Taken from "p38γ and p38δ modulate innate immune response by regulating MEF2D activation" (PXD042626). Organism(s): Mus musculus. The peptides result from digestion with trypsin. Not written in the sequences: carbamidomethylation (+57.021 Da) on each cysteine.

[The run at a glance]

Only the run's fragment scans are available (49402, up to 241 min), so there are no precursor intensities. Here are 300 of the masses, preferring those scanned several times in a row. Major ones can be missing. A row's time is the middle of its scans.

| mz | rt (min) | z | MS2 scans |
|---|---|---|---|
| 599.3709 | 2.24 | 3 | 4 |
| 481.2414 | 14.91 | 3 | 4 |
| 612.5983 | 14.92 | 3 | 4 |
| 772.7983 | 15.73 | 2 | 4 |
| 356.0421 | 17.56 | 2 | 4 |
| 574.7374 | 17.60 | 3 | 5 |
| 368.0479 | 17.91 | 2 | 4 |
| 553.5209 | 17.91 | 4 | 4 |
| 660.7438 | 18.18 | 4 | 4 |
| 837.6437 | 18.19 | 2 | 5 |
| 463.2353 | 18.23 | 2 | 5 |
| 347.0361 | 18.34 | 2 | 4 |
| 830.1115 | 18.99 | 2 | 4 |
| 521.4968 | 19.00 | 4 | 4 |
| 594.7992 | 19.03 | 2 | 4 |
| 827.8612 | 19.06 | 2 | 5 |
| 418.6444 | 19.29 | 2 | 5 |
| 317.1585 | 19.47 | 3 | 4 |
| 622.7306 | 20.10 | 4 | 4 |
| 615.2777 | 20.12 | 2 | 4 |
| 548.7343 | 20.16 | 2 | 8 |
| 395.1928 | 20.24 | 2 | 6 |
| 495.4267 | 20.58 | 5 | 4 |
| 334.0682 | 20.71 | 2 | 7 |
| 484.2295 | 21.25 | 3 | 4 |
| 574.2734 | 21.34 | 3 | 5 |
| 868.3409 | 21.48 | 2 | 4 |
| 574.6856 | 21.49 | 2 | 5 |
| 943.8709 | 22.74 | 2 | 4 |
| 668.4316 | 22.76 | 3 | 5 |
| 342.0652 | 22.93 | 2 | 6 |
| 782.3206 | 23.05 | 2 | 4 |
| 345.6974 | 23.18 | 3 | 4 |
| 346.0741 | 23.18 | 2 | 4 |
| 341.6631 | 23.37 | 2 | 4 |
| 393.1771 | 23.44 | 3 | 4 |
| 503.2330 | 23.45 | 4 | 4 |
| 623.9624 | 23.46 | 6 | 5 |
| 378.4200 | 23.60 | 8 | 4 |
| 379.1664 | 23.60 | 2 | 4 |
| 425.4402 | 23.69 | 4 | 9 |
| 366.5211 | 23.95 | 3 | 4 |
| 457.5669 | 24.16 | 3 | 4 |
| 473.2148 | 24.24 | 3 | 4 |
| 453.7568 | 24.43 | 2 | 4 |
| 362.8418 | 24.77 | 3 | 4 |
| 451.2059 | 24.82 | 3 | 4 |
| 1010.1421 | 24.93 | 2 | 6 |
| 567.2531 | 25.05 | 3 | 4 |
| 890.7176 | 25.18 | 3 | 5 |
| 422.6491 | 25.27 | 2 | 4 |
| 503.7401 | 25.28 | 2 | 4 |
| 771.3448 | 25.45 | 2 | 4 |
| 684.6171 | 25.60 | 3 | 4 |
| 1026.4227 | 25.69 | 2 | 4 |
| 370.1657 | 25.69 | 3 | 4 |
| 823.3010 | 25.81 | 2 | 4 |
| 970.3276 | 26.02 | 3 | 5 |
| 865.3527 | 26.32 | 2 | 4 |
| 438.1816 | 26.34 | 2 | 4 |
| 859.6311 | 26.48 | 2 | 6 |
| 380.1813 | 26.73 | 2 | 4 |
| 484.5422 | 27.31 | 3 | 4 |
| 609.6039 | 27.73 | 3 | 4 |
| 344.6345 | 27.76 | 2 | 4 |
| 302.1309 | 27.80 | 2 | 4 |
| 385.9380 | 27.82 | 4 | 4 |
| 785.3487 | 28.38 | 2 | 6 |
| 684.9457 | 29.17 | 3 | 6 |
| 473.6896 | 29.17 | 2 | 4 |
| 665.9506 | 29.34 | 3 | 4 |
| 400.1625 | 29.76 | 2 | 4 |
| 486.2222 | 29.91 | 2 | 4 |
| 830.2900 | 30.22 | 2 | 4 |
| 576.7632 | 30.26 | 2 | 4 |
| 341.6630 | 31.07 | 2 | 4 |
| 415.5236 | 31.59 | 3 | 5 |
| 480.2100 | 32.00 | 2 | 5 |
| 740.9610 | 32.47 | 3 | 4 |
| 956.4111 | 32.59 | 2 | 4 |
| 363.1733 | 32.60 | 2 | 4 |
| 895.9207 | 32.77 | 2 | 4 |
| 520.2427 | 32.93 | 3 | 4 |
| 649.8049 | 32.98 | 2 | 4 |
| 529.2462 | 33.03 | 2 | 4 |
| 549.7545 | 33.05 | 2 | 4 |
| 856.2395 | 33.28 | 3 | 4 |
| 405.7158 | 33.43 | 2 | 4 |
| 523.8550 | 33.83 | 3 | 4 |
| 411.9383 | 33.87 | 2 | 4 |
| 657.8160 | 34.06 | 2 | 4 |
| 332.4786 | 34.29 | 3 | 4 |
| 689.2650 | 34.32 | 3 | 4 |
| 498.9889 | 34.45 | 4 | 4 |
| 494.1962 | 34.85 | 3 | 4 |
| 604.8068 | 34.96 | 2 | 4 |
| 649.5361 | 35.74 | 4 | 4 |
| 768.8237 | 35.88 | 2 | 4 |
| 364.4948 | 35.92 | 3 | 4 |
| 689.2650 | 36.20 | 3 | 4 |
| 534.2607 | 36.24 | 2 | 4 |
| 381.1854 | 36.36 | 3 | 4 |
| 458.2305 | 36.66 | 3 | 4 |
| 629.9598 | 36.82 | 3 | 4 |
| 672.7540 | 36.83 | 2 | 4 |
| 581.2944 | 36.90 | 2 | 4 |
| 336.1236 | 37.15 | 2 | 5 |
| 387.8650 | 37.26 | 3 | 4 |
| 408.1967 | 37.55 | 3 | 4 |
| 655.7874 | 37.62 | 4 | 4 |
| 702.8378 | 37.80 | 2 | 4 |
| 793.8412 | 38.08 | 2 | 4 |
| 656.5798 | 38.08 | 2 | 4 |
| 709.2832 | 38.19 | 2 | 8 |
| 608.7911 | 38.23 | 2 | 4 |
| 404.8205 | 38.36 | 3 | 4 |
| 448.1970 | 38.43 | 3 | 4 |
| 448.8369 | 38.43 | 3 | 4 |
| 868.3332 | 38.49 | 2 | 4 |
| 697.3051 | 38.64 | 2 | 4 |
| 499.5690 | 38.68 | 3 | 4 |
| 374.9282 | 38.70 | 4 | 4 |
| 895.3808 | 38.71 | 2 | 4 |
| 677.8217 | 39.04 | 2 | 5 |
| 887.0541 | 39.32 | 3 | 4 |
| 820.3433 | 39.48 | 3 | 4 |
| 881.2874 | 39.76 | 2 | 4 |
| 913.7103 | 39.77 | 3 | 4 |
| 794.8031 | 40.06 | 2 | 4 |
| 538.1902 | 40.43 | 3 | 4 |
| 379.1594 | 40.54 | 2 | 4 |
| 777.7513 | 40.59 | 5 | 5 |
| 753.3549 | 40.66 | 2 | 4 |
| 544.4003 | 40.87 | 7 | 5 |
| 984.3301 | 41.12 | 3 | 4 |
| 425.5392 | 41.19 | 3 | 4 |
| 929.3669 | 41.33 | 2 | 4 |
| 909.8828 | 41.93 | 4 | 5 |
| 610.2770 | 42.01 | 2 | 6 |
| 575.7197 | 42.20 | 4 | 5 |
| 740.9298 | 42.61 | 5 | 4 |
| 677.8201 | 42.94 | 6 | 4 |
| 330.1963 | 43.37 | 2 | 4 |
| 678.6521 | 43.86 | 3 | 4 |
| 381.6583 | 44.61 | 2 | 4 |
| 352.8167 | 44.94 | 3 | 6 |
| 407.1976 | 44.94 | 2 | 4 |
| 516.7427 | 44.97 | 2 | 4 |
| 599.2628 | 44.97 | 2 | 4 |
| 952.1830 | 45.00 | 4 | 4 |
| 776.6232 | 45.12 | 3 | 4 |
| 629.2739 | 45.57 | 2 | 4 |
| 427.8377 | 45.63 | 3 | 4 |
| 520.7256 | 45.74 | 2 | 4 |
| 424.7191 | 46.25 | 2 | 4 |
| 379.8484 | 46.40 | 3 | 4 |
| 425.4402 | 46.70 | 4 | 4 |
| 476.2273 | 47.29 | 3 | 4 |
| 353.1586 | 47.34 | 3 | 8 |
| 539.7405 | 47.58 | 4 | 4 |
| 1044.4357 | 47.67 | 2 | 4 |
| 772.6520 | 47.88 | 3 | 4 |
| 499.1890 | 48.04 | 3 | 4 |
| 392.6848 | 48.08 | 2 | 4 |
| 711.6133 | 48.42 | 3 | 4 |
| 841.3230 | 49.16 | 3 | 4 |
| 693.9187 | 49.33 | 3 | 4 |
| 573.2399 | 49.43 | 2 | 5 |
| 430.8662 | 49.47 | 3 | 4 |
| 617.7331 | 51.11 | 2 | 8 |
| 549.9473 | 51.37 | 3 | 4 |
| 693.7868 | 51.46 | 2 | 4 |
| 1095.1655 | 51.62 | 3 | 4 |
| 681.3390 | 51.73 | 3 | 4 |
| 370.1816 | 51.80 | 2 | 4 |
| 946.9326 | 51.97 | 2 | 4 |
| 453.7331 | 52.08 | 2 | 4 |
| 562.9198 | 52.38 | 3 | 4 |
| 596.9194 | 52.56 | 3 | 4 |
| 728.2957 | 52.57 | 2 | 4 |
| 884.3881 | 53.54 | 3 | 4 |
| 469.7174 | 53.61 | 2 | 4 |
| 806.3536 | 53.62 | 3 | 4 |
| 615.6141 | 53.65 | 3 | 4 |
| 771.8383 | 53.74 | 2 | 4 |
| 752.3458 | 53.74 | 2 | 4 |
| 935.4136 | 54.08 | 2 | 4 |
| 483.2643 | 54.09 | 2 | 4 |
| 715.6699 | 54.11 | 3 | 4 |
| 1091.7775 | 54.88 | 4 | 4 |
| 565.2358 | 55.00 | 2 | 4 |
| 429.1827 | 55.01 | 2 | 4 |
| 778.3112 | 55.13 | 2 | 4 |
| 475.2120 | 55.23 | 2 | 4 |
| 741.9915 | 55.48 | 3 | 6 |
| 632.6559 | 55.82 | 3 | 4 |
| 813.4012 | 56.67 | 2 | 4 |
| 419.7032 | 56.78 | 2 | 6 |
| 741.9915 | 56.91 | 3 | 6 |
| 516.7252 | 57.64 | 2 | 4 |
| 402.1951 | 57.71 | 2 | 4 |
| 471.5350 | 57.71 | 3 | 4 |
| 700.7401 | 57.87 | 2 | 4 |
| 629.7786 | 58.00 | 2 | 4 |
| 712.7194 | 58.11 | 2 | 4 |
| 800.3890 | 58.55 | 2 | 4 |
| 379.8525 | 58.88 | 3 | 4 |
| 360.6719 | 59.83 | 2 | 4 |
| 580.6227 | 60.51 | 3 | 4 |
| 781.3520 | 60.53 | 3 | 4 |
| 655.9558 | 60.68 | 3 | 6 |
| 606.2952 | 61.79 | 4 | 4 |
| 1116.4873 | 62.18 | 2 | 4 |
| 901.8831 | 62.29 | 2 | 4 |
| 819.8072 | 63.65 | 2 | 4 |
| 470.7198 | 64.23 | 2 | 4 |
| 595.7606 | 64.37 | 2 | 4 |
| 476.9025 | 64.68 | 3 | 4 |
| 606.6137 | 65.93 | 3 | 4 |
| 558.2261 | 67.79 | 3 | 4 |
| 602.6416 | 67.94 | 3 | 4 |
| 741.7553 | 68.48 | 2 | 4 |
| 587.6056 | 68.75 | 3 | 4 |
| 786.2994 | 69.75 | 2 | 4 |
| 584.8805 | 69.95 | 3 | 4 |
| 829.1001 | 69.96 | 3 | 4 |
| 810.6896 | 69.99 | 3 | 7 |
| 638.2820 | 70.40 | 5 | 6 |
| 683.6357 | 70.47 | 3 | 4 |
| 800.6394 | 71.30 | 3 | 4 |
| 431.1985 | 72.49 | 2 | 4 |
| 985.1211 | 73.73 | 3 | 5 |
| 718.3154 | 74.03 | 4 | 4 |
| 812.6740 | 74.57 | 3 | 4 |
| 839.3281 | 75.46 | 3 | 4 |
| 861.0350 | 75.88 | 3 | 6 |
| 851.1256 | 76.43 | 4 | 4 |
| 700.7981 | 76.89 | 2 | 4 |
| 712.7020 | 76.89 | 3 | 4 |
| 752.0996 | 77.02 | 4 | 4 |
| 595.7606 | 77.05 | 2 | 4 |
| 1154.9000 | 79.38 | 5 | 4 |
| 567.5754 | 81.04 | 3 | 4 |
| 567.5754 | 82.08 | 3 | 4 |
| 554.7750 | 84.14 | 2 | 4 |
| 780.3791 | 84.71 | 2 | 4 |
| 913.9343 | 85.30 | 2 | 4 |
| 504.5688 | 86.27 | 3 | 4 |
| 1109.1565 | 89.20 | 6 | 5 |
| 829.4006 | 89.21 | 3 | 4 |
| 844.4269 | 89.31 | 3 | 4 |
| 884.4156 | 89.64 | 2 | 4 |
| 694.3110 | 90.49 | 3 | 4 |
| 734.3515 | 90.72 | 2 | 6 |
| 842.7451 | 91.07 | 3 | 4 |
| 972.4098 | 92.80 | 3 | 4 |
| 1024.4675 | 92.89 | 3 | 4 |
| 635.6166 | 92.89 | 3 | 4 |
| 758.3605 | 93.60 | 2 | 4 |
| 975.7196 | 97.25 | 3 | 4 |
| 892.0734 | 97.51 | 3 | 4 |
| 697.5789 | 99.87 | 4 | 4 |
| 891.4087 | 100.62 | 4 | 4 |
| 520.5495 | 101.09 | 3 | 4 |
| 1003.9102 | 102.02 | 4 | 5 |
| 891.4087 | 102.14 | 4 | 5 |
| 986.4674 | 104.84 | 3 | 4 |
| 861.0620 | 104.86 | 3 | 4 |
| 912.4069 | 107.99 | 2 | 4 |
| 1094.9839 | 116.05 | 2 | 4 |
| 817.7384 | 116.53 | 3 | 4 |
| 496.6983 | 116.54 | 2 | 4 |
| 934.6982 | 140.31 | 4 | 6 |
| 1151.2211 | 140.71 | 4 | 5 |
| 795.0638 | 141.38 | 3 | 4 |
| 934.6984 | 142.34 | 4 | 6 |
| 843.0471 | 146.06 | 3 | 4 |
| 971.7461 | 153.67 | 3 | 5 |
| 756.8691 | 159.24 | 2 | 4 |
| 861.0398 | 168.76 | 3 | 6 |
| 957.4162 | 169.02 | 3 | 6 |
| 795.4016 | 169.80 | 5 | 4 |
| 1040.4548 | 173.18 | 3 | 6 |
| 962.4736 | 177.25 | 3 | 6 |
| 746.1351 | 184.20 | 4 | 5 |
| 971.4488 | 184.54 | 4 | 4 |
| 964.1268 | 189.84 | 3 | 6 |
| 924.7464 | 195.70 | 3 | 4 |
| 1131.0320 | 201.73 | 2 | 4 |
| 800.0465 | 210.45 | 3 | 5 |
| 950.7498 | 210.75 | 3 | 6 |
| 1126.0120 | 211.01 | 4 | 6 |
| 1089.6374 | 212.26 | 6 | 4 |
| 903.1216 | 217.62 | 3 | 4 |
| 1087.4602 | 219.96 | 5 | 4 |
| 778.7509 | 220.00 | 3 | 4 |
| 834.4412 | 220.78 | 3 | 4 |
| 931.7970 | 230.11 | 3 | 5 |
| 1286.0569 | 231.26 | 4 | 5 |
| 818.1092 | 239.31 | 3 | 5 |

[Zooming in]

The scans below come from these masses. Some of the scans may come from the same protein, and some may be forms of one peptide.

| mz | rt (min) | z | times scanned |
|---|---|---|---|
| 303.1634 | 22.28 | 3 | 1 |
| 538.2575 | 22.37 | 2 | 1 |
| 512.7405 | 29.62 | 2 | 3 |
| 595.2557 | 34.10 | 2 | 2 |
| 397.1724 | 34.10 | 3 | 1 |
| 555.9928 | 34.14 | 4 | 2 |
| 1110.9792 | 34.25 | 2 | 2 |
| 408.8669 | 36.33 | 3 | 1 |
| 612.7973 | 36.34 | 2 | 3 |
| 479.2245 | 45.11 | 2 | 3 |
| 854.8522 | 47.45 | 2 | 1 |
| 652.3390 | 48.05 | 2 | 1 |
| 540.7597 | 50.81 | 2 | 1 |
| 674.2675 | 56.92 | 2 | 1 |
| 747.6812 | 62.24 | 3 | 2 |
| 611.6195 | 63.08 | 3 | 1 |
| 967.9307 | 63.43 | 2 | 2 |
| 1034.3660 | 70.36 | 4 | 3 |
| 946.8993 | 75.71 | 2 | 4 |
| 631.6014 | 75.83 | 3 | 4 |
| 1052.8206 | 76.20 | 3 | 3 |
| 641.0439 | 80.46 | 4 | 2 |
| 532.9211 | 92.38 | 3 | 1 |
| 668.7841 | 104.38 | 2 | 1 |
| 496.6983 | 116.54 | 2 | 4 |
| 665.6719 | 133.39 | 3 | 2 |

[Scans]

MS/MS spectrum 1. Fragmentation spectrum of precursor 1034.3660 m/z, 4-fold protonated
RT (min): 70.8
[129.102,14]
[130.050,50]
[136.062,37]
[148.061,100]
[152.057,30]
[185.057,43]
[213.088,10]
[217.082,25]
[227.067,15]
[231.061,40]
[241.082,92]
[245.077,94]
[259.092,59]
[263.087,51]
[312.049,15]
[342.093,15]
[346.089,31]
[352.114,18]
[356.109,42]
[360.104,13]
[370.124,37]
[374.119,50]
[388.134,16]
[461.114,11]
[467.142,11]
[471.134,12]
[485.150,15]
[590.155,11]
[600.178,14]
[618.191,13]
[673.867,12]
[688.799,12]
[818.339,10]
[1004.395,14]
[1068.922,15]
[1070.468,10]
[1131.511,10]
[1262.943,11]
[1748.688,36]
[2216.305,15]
Peptide: no confident match

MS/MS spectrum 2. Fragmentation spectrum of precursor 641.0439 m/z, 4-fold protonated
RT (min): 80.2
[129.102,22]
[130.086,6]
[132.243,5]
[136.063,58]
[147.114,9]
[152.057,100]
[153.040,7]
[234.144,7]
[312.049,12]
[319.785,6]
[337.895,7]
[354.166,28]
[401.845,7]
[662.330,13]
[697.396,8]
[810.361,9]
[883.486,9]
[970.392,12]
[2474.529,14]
Peptide: AVGRLEAVSHTSDMHCGYGDSPSK - 0.90
Source protein: Adenylyl cyclase-associated protein 1 (Cap1, P40124)
Fragment annotation:
  147.114 y1+
  234.144 y2+
  810.361 y8+
  970.392 y9+
  697.396 b7+
  883.486 b9+
  662.330 b13++
  129.102 y1-H2O+
  130.086 y1-NH3+

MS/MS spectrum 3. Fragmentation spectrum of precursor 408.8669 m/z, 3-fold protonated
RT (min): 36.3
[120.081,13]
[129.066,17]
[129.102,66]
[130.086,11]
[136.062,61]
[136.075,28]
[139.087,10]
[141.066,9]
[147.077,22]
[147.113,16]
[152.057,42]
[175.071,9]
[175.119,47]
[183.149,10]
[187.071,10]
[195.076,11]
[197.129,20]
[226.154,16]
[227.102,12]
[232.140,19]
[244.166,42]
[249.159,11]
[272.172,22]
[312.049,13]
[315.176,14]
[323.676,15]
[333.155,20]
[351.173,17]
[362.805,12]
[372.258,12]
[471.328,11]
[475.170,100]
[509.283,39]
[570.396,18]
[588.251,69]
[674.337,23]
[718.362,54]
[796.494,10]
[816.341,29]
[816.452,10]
Peptide: SSSS(+79.97)PEVVKPK - 0.65; else SSS(+79.97)SPEVVKPK - 0.20; else SS(+79.97)SSPEVVKPK - 0.05
Positional isomers that this scan does not fully resolve.
Source protein: Probable JmjC domain-containing histone demethylation protein 2C (Jmjd1c, Q69ZK6)
Fragment annotation (best match):
  147.113 y1+
  244.166 y2+
  372.258 y3+
  471.328 y4+
  570.396 y5+
  796.494 y7+
  175.071 b2+
  129.102 y1-H2O+
  130.086 y1-NH3+
  226.154 y2-H2O+
  147.077 a2+

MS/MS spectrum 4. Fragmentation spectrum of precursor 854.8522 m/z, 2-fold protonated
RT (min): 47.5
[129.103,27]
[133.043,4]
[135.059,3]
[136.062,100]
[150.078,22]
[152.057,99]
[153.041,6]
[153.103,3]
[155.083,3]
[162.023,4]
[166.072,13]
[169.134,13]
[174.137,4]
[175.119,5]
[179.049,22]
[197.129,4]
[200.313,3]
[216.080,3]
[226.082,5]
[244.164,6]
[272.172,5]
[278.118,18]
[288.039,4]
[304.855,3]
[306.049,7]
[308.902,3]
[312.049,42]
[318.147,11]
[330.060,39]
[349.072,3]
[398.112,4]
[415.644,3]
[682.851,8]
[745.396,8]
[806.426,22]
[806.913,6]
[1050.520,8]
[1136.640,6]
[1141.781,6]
Peptide: unknown

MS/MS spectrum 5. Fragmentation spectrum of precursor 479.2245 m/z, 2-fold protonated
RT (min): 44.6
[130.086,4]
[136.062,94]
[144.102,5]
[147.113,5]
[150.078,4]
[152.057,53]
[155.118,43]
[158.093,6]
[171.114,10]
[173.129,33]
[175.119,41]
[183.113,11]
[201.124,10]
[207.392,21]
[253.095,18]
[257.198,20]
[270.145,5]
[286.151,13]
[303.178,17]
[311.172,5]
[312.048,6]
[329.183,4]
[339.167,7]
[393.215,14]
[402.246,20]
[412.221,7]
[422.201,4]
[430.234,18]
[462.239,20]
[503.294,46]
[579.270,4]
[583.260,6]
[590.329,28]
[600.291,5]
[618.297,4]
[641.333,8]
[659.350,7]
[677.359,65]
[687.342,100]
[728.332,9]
Peptide: S(+79.97)ISSTVQR - 0.99
Source protein: Inactive rhomboid protein 2 (Rhbdf2, Q80WQ6)
Fragment annotation:
  175.119 y1+
  303.178 y2+
  402.246 y3+
  503.294 y4+
  590.329 y5+
  677.359 y6+
  158.093 y1-NH3+
  286.151 y2-NH3+
  659.350 y6-H2O+
  183.113 b2-H3PO4+
  270.145 b3-H3PO4+
  253.095 a2+
  430.234 precursor-H3PO4++
  311.172 int(TVQ-H2O)
  329.183 int(TVQ)

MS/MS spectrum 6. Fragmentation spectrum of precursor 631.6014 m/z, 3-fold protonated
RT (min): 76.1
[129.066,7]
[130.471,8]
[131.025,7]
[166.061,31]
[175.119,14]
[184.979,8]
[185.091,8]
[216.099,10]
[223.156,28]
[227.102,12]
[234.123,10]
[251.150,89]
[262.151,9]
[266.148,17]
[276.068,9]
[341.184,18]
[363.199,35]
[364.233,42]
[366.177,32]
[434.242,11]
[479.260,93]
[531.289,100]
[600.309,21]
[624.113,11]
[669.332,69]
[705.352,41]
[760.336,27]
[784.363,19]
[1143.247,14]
Peptide: IHIDPESQDCS(+79.97)PATSR - 0.99
Source protein: PDZ and LIM domain protein 4 (Pdlim4, P70271)
Fragment annotation:
  175.119 y1+
  262.151 y2+
  363.199 y3+
  434.242 y4+
  531.289 y5+
  266.148 y5++
  251.150 b2+
  364.233 b3+
  479.260 b4+
  705.352 b6+
  600.309 y6-H3PO4+
  760.336 y7-H3PO4+
  223.156 a2+
  216.099 int(SQ)
  227.102 int(PE)
  366.177 int(HID)

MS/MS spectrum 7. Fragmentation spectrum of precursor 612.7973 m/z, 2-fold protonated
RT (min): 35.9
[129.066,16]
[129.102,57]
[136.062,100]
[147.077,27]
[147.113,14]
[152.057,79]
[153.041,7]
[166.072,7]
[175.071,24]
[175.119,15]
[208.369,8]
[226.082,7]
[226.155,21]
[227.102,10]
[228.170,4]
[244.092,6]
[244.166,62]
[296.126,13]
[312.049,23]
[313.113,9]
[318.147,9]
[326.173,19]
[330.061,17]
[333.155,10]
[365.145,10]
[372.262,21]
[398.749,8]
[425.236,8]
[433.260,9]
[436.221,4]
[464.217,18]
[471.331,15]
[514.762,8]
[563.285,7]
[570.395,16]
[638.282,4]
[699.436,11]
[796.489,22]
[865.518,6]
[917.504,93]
Peptide: SSSS(+79.97)PEVVKPK - 0.95
Source protein: Probable JmjC domain-containing histone demethylation protein 2C (Jmjd1c, Q69ZK6)
Fragment annotation:
  147.113 y1+
  244.166 y2+
  372.262 y3+
  471.331 y4+
  570.395 y5+
  699.436 y6+
  796.489 y7+
  398.749 y7++
  175.071 b2+
  129.102 y1-H2O+
  226.155 y2-H2O+
  865.518 y8-H3PO4+
  433.260 y8-H3PO4++
  244.092 b3-H2O+
  147.077 a2+
  326.173 int(PEV)

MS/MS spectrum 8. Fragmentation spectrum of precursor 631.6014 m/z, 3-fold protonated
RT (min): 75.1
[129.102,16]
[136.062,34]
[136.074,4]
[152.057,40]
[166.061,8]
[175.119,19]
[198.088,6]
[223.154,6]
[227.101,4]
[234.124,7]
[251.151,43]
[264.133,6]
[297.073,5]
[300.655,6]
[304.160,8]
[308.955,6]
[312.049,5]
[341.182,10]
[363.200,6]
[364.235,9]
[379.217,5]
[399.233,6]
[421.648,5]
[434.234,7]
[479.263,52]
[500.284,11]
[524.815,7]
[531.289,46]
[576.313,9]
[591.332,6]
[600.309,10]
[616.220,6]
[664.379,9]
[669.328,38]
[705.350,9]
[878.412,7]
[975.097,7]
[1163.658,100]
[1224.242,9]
The same precursor as scan 6. The peaks in common include scan 6's b2+, b3+, b4+, b6+, y1+, y3+, y4+ and y5+.
Peptide: IHIDPESQDCS(+79.97)PATSR - 0.95
Source protein: PDZ and LIM domain protein 4 (Pdlim4, P70271)
Fragment annotation:
  175.119 y1+
  363.200 y3+
  434.234 y4+
  531.289 y5+
  251.151 b2+
  364.235 b3+
  479.263 b4+
  576.313 b5+
  705.350 b6+
  600.309 y6-H3PO4+
  300.655 y6-H3PO4++
  223.154 a2+

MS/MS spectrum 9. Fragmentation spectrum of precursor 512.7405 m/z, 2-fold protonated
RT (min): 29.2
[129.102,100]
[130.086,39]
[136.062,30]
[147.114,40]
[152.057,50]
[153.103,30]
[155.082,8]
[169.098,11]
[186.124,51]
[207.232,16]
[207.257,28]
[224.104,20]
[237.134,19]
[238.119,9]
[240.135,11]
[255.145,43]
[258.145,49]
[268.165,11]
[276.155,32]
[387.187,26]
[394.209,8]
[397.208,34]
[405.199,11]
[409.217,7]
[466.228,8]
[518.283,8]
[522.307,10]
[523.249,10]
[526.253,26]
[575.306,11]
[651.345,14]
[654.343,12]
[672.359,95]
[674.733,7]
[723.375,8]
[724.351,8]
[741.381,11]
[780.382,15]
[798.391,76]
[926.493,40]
Peptide: KGS(+79.97)PGLEEK - 0.99
Source protein: Docking protein 2 (Dok2, O70469)
Fragment annotation:
  147.114 y1+
  276.155 y2+
  405.199 y3+
  518.283 y4+
  575.306 y5+
  672.359 y6+
  186.124 b2+
  129.102 y1-H2O+
  130.086 y1-NH3+
  258.145 y2-H2O+
  387.187 y3-H2O+
  654.343 y6-H2O+
  741.381 y7-H3PO4+
  169.098 b2-NH3+
  255.145 b3-H3PO4+
  409.217 b5-H3PO4+
  522.307 b6-H3PO4+
  651.345 b7-H3PO4+
  155.082 int(PG)
  268.165 int(PGL)
  397.208 int(PGLE)
  526.253 int(PGLEE)

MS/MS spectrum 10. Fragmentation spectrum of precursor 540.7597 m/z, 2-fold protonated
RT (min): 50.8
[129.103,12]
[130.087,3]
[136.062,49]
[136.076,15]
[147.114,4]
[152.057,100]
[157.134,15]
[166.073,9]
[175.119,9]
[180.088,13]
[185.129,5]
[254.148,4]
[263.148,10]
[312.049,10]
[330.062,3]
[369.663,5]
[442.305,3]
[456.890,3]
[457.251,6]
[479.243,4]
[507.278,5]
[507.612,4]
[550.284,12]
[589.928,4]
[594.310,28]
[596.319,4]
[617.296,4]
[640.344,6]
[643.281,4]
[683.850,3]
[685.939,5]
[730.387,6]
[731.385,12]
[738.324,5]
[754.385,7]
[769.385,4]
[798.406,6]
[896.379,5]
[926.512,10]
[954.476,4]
Peptide: AISAPTS(+79.97)PTR - 0.25; else AISAPT(+79.97)SPTR - 0.15; else other - 0.60
Positional isomers that this scan does not fully resolve.
Source protein: Mitochondrial dynamics protein MID51 (Mief1, Q8BGV8), if the peptide is right
Fragment annotation (best match):
  175.119 y1+
  738.324 y6+
  369.663 y6++
  896.379 y8+
  185.129 b2+
  640.344 y6-H3PO4+
  798.406 y8-H3PO4+
  254.148 b3-H2O+
  157.134 a2+

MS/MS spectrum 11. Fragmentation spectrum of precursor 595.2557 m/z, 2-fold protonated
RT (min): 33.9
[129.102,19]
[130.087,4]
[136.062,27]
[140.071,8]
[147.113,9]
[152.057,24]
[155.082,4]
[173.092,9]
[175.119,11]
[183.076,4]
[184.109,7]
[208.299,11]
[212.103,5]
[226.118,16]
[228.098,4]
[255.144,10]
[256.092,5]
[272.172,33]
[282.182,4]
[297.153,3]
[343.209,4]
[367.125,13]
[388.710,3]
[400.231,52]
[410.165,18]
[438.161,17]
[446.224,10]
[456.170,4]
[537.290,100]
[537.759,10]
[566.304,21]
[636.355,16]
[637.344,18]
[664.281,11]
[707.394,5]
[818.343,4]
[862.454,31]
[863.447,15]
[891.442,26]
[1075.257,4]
Peptide: EADS(+79.97)AVHGAPR - 0.99
Source protein: Lysosomal dipeptide transporter MFSD1 (Mfsd1, Q9DC37)
Fragment annotation:
  175.119 y1+
  272.172 y2+
  343.209 y3+
  400.231 y4+
  537.290 y5+
  636.355 y6+
  707.394 y7+
  255.144 y2-NH3+
  388.710 y8-H3PO4++
  891.442 y9-H3PO4+
  446.224 y9-H3PO4++
  183.076 b2-H2O+
  456.170 b5-H3PO4+
  173.092 a2+
  226.118 int(GAP)

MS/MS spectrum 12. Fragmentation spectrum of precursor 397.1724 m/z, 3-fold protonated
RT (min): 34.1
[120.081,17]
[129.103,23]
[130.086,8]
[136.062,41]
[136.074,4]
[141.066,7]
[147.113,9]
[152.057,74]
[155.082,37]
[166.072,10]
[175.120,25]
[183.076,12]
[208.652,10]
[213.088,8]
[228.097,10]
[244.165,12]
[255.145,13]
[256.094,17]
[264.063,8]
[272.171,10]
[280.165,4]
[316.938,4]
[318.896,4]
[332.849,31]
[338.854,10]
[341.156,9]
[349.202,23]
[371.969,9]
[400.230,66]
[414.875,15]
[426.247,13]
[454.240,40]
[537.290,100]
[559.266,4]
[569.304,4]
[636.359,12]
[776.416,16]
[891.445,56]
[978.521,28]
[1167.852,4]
The same neutral mass as scan 11, in a different charge state and at about the same time. Recurring here: that scan's y1+, y2+, y4+, y5+ and y6+.
Peptide: EADS(+79.97)AVHGAPR - 0.99
Source protein: Lysosomal dipeptide transporter MFSD1 (Mfsd1, Q9DC37)
Fragment annotation:
  175.120 y1+
  272.171 y2+
  400.230 y4+
  537.290 y5+
  636.359 y6+
  255.145 y2-NH3+
  776.416 y8-H3PO4+
  891.445 y9-H3PO4+
  183.076 b2-H2O+

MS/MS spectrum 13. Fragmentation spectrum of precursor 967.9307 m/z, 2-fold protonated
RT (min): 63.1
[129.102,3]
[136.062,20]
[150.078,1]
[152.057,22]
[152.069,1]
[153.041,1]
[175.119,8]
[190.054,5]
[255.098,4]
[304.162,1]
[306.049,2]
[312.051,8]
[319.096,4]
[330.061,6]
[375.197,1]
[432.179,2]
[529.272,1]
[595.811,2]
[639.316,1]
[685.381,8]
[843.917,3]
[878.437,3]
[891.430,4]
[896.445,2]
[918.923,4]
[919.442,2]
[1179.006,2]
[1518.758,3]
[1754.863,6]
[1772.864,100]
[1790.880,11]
Peptide: (+42.01)-M(+15.99)EIQSGPQPGS(+79.97)PGRAER - 0.95
Source protein: Tubulin--tyrosine ligase-like protein 12 (Ttll12, Q3UDE2)
Fragment annotation:
  175.119 y1+
  304.162 y2+
  375.197 y3+
  685.381 y6+
  190.054 b1+
  319.096 b2+
  432.179 b3+
  595.811 y12-H3PO4++
  639.316 y13-H3PO4++
  1518.758 y15-H3PO4+
  255.098 b2-CH4SO+
  918.923 precursor-H3PO4++

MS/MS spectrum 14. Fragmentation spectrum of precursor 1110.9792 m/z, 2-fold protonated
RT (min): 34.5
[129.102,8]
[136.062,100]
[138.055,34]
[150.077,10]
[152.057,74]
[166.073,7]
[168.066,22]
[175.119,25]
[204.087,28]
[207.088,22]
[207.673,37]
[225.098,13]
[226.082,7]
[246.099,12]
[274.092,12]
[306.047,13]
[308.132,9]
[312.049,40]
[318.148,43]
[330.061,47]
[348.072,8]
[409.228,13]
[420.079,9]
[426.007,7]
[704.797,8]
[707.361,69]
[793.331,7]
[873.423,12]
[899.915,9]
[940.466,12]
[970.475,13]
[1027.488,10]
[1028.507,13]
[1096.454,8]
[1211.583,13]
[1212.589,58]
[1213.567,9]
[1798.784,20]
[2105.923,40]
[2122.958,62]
Peptide: HSTPSNSSNPSGPPS(+79.97)PNSPHR - 0.90
Source protein: Serine/threonine-protein kinase MRCK beta (Cdc42bpb, Q7TT50)
Fragment annotation:
  175.119 y1+
  409.228 y3+
  707.361 y6+
  1798.784 y17+
  225.098 b2+
  1096.454 b11+
  873.423 y8-H3PO4+
  970.475 y9-H3PO4+
  1027.488 y10-H3PO4+
  1211.583 y12-H3PO4+
  207.088 b2-H2O+
  308.132 b3-H2O+

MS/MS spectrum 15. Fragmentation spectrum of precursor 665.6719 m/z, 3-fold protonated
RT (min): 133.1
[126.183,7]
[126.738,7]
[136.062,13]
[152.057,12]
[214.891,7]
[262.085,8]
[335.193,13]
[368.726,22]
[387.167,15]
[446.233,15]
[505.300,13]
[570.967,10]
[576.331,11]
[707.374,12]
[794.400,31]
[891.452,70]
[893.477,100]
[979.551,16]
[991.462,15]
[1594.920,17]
Peptide: LSRQPS(+79.97)IELPSMAVASTK - 0.50; else LS(+79.97)RQPSIELPSMAVASTK - 0.40
Positional isomers that this scan does not fully resolve.
Source protein: Lymphocyte-specific protein 1 (Lsp1, P19973)
Fragment annotation (best match):
  335.193 y3+
  505.300 y5+
  576.331 y6+
  707.374 y7+
  794.400 y8+
  891.452 y9+
  446.233 y9++
  991.462 b8+
  893.477 b8-H3PO4+
  387.167 int(PSMA)

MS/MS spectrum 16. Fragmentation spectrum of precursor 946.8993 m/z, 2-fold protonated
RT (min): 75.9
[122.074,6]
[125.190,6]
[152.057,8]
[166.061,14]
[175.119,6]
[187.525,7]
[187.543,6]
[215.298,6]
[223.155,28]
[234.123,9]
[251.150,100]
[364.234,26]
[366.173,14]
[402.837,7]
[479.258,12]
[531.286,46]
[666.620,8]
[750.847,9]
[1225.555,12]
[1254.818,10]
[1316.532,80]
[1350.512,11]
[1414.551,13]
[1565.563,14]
Same neutral mass as scan 6, at another charge and at about the same time. Shared peaks include that scan's b2+, b3+, b4+, y1+ and y5+.
Peptide: IHIDPESQDCS(+79.97)PATSR - 0.80; else IHIDPES(+79.97)QDCSPATSR - 0.10
Positional isomers that this scan does not fully resolve.
Source protein: PDZ and LIM domain protein 4 (Pdlim4, P70271)
Fragment annotation (best match):
  175.119 y1+
  531.286 y5+
  1414.551 y12+
  251.150 b2+
  364.234 b3+
  479.258 b4+
  1316.532 y12-H3PO4+
  223.155 a2+

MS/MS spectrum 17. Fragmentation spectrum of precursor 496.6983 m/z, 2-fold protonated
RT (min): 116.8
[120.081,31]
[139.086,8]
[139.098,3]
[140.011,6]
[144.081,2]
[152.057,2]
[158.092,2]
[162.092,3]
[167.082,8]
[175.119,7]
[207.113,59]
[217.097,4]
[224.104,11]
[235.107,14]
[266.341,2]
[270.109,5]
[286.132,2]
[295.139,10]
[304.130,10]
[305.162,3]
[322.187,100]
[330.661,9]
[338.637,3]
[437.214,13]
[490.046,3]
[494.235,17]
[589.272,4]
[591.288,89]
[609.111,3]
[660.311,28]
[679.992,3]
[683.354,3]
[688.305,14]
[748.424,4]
Peptide: SFS(+79.97)PGDFR - 0.99
Source protein: Aftiphilin (Aftph, Q80WT5)
Fragment annotation:
  175.119 y1+
  322.187 y2+
  437.214 y3+
  494.235 y4+
  591.288 y5+
  235.107 b2+
  158.092 y1-NH3+
  305.162 y2-NH3+
  660.311 y6-H3PO4+
  330.661 y6-H3PO4++
  217.097 b2-H2O+
  304.130 b3-H3PO4+
  207.113 a2+
  270.109 int(PGD)
  120.081 imm F

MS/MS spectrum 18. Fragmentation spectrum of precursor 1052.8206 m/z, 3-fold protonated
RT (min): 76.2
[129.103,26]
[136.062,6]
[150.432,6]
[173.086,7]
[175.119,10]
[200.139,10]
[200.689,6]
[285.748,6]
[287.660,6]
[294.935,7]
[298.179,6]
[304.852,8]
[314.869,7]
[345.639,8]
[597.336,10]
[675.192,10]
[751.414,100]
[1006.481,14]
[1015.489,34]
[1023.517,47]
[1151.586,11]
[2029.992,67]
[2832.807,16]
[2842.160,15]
Peptide: AKEVENEQTPVS(+79.97)EPEEEKGSQPGPPVER - 0.55; else other - 0.45
Source protein: Band 4.1-like protein 2 (Epb41l2, O70318), if the peptide is right
Fragment annotation:
  175.119 y1+
  597.336 y5+
  751.414 y7+
  1023.517 y10+
  200.139 b2+
  1006.481 y10-NH3+
  2029.992 y19-H3PO4+
  1015.489 y19-H3PO4++

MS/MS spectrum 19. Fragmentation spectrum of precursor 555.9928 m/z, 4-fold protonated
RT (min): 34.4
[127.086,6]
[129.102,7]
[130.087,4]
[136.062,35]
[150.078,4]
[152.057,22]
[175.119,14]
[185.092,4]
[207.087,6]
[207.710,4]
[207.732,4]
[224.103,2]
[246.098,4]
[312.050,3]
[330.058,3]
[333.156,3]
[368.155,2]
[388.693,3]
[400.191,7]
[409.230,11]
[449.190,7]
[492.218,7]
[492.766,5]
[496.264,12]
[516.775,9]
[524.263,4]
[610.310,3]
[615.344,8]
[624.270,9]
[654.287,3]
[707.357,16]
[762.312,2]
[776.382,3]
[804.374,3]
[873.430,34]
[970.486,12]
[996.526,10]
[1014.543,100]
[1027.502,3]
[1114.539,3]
Same neutral mass as scan 14, in a different charge state and at about the same time. The peaks in common include that scan's y1+, y3+ and y6+.
Peptide: HSTPSNSSNPSGPPS(+79.97)PNSPHR - 0.99
Source protein: Serine/threonine-protein kinase MRCK beta (Cdc42bpb, Q7TT50)
Fragment annotation:
  175.119 y1+
  409.230 y3+
  496.264 y4+
  610.310 y5+
  707.357 y6+
  624.270 b6+
  776.382 y7-H3PO4+
  388.693 y7-H3PO4++
  873.430 y8-H3PO4+
  970.486 y9-H3PO4+
  1027.502 y10-H3PO4+
  1114.539 y11-H3PO4+
  207.087 b2-H2O+
  492.218 b5-H2O+

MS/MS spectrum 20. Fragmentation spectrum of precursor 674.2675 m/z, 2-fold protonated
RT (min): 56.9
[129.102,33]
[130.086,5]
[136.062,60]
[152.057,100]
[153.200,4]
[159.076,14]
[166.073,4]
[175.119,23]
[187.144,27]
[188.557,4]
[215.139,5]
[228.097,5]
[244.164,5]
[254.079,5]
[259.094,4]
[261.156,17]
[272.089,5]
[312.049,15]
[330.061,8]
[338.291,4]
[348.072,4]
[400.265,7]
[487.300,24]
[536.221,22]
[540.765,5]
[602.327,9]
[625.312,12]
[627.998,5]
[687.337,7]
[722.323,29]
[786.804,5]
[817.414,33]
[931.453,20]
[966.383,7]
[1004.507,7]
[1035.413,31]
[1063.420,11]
Peptide: TLS(+79.97)DESVCSNR - 0.98
Source protein: Signal-induced proliferation-associated 1-like protein 2 (Sipa1l2, Q80TE4)
Fragment annotation:
  175.119 y1+
  536.221 y4+
  722.323 y6+
  966.383 y8+
  215.139 b2+
  1035.413 y9-H3PO4+
  187.144 a2+

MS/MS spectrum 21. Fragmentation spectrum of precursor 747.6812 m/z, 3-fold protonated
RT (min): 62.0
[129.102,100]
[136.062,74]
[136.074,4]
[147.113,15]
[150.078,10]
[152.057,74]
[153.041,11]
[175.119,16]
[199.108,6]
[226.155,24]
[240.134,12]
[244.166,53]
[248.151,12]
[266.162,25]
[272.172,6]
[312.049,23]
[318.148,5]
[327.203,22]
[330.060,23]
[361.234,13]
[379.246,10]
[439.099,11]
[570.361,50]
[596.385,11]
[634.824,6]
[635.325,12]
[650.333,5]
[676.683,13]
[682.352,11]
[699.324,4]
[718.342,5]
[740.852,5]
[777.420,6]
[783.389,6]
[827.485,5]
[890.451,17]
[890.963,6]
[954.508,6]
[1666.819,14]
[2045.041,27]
Peptide: HKLT(+79.97)LSDGES(+79.97)GEEKPTKPK - 0.45; else HKLTLS(+79.97)DGES(+79.97)GEEKPTKPK - 0.45
Positional isomers that this scan does not fully resolve.
Source protein: Transcriptional regulator ATRX (Atrx, Q61687)
Fragment annotation (best match):
  147.113 y1+
  244.166 y2+
  570.361 y5+
  266.162 b2+
  379.246 b3+
  129.102 y1-H2O+
  226.155 y2-H2O+
  634.824 y12-H3PO4++
  248.151 b2-H2O+
  361.234 b3-H2O+
  777.420 b7-H3PO4+
  327.203 int(KPT)

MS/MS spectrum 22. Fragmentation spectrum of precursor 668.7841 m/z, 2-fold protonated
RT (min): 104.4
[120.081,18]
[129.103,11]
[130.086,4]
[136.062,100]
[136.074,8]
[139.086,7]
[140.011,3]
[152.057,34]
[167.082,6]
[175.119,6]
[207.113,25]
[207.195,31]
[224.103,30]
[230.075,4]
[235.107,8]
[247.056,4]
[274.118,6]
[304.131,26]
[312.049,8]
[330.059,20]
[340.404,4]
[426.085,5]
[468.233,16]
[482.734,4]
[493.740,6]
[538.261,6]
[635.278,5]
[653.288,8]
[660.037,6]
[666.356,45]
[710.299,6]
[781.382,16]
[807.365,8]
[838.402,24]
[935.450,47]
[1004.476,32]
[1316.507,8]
Against scan 17, this peptide measures about 344.17 Da heavier. The peaks in common include scan 17's b2+. Shifted by that mass: that scan's y2+ to 666.356 (y5+ here), y3+ to 781.382 (y6+ here), y4+ to 838.402 (y7+ here), y5+ to 935.450 (y8+ here).
Peptide: SFS(+79.97)PGDFRTDK - 0.99
Source protein: Aftiphilin (Aftph, Q80WT5)
Fragment annotation:
  666.356 y5+
  781.382 y6+
  838.402 y7+
  935.450 y8+
  468.233 y8++
  235.107 b2+
  129.103 y1-H2O+
  130.086 y1-NH3+
  1004.476 y9-H3PO4+
  304.131 b3-H3PO4+
  207.113 a2+
  120.081 imm F

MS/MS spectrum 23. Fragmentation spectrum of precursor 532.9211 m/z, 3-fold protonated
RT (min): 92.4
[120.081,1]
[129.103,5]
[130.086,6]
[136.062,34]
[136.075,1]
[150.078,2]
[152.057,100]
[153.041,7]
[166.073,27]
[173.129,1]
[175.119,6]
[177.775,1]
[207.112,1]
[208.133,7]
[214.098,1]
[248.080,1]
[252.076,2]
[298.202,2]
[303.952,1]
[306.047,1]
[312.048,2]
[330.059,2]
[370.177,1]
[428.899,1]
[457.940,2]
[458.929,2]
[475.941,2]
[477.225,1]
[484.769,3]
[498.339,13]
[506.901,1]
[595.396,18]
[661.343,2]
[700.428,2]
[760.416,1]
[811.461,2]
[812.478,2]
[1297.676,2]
Peptide: TTS(+79.97)QCKSEPPLLR - 0.30; else TT(+79.97)SQCKSEPPLLR - 0.20; else T(+79.97)TSQCKSEPPLLR - 0.15; else TTSQCKS(+79.97)EPPLLR - 0.05; else other - 0.30
Positional isomers that this scan does not fully resolve.
Source protein: Uridine-cytidine kinase-like 1 (Uckl1, Q91YL3), if the peptide is right
Fragment annotation (best match):
  175.119 y1+
  498.339 y4+
  595.396 y5+
  298.202 y5++
  811.461 y7+

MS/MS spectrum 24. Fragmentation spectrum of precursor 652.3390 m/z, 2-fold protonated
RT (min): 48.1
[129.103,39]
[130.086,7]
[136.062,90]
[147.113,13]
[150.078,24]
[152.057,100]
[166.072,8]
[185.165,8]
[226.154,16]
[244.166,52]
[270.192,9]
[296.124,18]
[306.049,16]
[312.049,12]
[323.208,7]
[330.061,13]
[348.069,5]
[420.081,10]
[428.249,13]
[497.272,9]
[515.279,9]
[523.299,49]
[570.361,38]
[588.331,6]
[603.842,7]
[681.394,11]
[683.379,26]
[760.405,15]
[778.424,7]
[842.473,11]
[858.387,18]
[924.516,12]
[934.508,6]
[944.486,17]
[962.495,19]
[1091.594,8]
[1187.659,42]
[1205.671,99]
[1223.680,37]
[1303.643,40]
Peptide: LVS(+79.97)PEQPPKTK - 0.90
Source protein: Band 4.1-like protein 2 (Epb41l2, O70318)
Fragment annotation:
  147.113 y1+
  570.361 y5+
  924.516 y8+
  129.103 y1-H2O+
  130.086 y1-NH3+
  681.394 y6-NH3+
  497.272 y9-H3PO4++
  185.165 a2+

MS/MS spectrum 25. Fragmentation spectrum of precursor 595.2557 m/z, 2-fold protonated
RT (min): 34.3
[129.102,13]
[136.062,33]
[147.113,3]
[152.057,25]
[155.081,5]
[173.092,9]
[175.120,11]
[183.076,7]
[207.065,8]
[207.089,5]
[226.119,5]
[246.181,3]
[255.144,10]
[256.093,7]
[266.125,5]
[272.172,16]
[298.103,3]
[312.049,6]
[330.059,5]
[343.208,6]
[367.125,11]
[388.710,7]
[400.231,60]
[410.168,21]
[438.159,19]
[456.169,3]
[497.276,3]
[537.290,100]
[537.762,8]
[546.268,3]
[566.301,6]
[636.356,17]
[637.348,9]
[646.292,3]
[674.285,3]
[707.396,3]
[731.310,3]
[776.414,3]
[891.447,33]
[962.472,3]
Same precursor as scan 11 and at about the same time. Recurring here: scan 11's y1+, y2+, y3+, y4+, y5+, y6+ and y7+.
Peptide: EADS(+79.97)AVHGAPR - 0.99
Source protein: Lysosomal dipeptide transporter MFSD1 (Mfsd1, Q9DC37)
Fragment annotation:
  175.120 y1+
  272.172 y2+
  343.208 y3+
  400.231 y4+
  537.290 y5+
  636.356 y6+
  707.396 y7+
  255.144 y2-NH3+
  776.414 y8-H3PO4+
  388.710 y8-H3PO4++
  891.447 y9-H3PO4+
  962.472 y10-H3PO4+
  183.076 b2-H2O+
  298.103 b3-H2O+
  456.169 b5-H3PO4+
  173.092 a2+
  546.268 precursor-H3PO4++
  226.119 int(GAP)
  266.125 int(HGA)

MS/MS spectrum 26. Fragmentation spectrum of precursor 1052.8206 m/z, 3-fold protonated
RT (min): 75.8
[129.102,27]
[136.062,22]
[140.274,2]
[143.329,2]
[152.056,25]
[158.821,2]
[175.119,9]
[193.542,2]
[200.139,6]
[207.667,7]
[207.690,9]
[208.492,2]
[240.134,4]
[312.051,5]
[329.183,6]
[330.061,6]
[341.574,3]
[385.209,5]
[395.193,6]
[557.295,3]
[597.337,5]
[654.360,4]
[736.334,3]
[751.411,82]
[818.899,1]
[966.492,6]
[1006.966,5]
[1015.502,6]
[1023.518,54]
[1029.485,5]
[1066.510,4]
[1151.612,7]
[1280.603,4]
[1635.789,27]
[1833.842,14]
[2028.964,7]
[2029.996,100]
Peptide: AKEVENEQTPVS(+79.97)EPEEEKGSQPGPPVER - 0.90
Source protein: Band 4.1-like protein 2 (Epb41l2, O70318)
Fragment annotation:
  175.119 y1+
  597.337 y5+
  654.360 y6+
  751.411 y7+
  966.492 y9+
  1023.518 y10+
  1151.612 y11+
  1635.789 y15+
  200.139 b2+
  329.183 b3+
  557.295 b5+
  1029.485 b9+
  1833.842 y17-H3PO4+
  1006.966 y18-H2O++
  2029.996 y19-H3PO4+
  1015.502 y19-H3PO4++

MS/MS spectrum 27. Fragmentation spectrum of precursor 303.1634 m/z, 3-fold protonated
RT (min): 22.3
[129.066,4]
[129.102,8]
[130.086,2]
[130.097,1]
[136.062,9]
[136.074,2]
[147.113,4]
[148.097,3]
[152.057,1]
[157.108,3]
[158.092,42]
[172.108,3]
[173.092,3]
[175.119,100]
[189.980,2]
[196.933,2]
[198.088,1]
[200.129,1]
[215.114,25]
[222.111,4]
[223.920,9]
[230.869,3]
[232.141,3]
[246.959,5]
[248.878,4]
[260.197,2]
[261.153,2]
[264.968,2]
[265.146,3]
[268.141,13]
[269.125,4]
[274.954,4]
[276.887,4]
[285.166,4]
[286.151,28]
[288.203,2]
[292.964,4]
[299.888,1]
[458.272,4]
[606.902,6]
Peptide: not identified

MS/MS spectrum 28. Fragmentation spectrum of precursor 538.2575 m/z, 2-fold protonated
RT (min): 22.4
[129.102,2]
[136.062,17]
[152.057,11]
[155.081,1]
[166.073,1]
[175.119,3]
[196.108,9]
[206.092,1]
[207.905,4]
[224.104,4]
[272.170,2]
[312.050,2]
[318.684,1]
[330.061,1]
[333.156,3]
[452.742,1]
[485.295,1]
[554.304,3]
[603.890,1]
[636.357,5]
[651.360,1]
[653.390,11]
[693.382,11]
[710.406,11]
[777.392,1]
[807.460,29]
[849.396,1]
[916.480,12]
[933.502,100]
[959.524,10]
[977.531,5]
Peptide: TS(+79.97)PGPAGRPR - 0.55; else T(+79.97)SPGPAGRPR - 0.45
Positional isomers that this scan does not fully resolve.
Source protein: NOC2 like nucleolar associated transcriptional repressor (Noc2l, J3QK52)
Fragment annotation (best match):
  175.119 y1+
  272.170 y2+
  485.295 y4+
  653.390 y6+
  710.406 y7+
  807.460 y8+
  636.357 y6-NH3+
  318.684 y6-NH3++
  693.382 y7-NH3+

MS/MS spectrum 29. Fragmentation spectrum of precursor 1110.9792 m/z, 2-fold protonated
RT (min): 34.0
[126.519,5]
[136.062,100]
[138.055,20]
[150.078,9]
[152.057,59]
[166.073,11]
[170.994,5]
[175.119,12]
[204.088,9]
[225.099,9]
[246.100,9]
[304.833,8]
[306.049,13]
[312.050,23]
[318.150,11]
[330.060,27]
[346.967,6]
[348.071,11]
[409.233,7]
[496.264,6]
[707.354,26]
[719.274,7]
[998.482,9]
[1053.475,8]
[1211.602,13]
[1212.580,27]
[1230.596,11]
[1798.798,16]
The same precursor as scan 14 and at about the same time. Shared peaks include scan 14's b2+, y1+, y3+ and y6+.
Peptide: HSTPSNSSNPSGPPS(+79.97)PNSPHR - 0.70; else HSTPSNSSNPS(+79.97)GPPSPNSPHR - 0.10; else other - 0.20
Positional isomers that this scan does not fully resolve.
Source protein: Serine/threonine-protein kinase MRCK beta (Cdc42bpb, Q7TT50), if the peptide is right
Fragment annotation (best match):
  175.119 y1+
  409.233 y3+
  496.264 y4+
  707.354 y6+
  225.099 b2+
  1211.602 y12-H3PO4+

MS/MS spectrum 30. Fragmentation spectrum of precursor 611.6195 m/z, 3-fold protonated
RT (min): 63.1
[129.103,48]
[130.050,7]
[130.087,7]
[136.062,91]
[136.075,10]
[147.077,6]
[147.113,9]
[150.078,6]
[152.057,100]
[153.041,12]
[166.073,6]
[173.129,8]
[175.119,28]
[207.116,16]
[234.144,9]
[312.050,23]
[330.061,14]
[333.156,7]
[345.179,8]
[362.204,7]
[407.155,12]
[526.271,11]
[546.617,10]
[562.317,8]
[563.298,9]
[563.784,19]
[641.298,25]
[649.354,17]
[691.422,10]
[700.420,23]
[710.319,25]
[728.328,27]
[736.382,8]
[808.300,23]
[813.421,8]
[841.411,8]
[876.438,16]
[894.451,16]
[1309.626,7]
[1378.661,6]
Peptide: RAQS(+79.97)TDSLGTSSSLQSK - 0.55; else RAQST(+79.97)DSLGTSSSLQSK - 0.40
Positional isomers that this scan does not fully resolve.
Source protein: Rab GTPase-binding effector protein 1 (Rabep1, O35551)
Fragment annotation (best match):
  147.113 y1+
  234.144 y2+
  362.204 y3+
  562.317 y5+
  649.354 y6+
  736.382 y7+
  894.451 y9+
  129.103 y1-H2O+
  130.087 y1-NH3+
  345.179 y3-NH3+
  876.438 y9-H2O+
  526.271 b5-H3PO4+
  641.298 b6-H3PO4+
  728.328 b7-H3PO4+
  808.300 b7-H2O+
  841.411 b8-H3PO4+

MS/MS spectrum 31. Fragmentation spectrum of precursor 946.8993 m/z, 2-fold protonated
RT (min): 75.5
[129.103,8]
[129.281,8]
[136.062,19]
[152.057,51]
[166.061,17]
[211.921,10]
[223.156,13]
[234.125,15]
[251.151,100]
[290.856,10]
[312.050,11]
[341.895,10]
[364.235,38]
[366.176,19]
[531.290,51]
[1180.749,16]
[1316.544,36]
The same neutral mass as scan 6, in a different charge state. Shared peaks include scan 6's b2+, b3+ and y5+.
Peptide: IHIDPESQDCS(+79.97)PATSR - 0.80; else IHIDPES(+79.97)QDCSPATSR - 0.10
Positional isomers that this scan does not fully resolve.
Source protein: PDZ and LIM domain protein 4 (Pdlim4, P70271)
Fragment annotation (best match):
  531.290 y5+
  251.151 b2+
  364.235 b3+
  1316.544 y12-H3PO4+
  223.156 a2+
  366.176 int(HID)

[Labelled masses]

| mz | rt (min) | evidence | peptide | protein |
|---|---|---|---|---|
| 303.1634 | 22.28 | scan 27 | unknown | - |
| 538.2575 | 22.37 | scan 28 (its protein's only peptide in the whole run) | TS(+79.97)PGPAGRPR (site uncertain) | Noc2l (rests on one peptide) |
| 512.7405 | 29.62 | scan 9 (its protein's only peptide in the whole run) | KGS(+79.97)PGLEEK | Dok2 (rests on one peptide) |
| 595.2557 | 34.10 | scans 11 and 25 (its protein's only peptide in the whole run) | EADS(+79.97)AVHGAPR | Mfsd1 (rests on one peptide) |
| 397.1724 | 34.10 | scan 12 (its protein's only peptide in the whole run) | EADS(+79.97)AVHGAPR | Mfsd1 (rests on one peptide) |
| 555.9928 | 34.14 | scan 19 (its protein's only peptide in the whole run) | HSTPSNSSNPSGPPS(+79.97)PNSPHR | Cdc42bpb (rests on one peptide) |
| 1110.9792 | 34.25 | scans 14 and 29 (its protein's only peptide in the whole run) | HSTPSNSSNPSGPPS(+79.97)PNSPHR | Cdc42bpb (rests on one peptide) |
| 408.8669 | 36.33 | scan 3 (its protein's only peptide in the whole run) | SSSS(+79.97)PEVVKPK (site uncertain) | Jmjd1c (rests on one peptide) |
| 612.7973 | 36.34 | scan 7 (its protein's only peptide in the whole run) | SSSS(+79.97)PEVVKPK | Jmjd1c (rests on one peptide) |
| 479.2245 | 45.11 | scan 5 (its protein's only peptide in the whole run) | S(+79.97)ISSTVQR | Rhbdf2 (rests on one peptide) |
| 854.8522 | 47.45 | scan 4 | unknown | - |
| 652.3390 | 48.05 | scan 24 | LVS(+79.97)PEQPPKTK | Epb41l2 |
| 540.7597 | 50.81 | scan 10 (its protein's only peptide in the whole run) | AISAPTS(+79.97)PTR (only a guess) | Mief1, if the peptide is right (rests on one peptide) |
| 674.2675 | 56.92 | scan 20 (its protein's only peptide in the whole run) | TLS(+79.97)DESVCSNR | Sipa1l2 (rests on one peptide) |
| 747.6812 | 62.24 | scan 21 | HKLT(+79.97)LSDGES(+79.97)GEEKPTKPK (site uncertain) | Atrx |
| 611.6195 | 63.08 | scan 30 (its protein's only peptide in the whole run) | RAQS(+79.97)TDSLGTSSSLQSK (site uncertain) | Rabep1 (rests on one peptide) |
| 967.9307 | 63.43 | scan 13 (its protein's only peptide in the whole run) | (+42.01)-M(+15.99)EIQSGPQPGS(+79.97)PGRAER | Ttll12 (rests on one peptide) |
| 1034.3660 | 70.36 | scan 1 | unknown | - |
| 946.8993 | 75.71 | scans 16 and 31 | IHIDPESQDCS(+79.97)PATSR (site uncertain) | Pdlim4 |
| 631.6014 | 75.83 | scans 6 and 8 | IHIDPESQDCS(+79.97)PATSR | Pdlim4 |
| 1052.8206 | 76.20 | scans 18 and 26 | AKEVENEQTPVS(+79.97)EPEEEKGSQPGPPVER | Epb41l2 |
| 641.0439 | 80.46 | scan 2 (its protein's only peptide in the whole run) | AVGRLEAVSHTSDMHCGYGDSPSK | Cap1 (rests on one peptide) |
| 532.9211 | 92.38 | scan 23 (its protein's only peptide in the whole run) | TTS(+79.97)QCKSEPPLLR (only a guess) | Uckl1, if the peptide is right (rests on one peptide) |
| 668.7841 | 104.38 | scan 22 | SFS(+79.97)PGDFRTDK | Aftph |
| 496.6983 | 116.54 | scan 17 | SFS(+79.97)PGDFR | Aftph |
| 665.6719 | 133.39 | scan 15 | LSRQPS(+79.97)IELPSMAVASTK (site uncertain) | Lsp1 |

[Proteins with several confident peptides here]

- Scans 17 and 22: 2 peptides of Aftiphilin (Aftph, Q80WT5). These scans cover residues 149-159 of its 931 residues.
- Scans 24 and 26: 2 peptides of Band 4.1-like protein 2 (Epb41l2, O70318). These scans cover residues 27-54 and 490-500 of its 988 residues. Scan 18 may belong here too.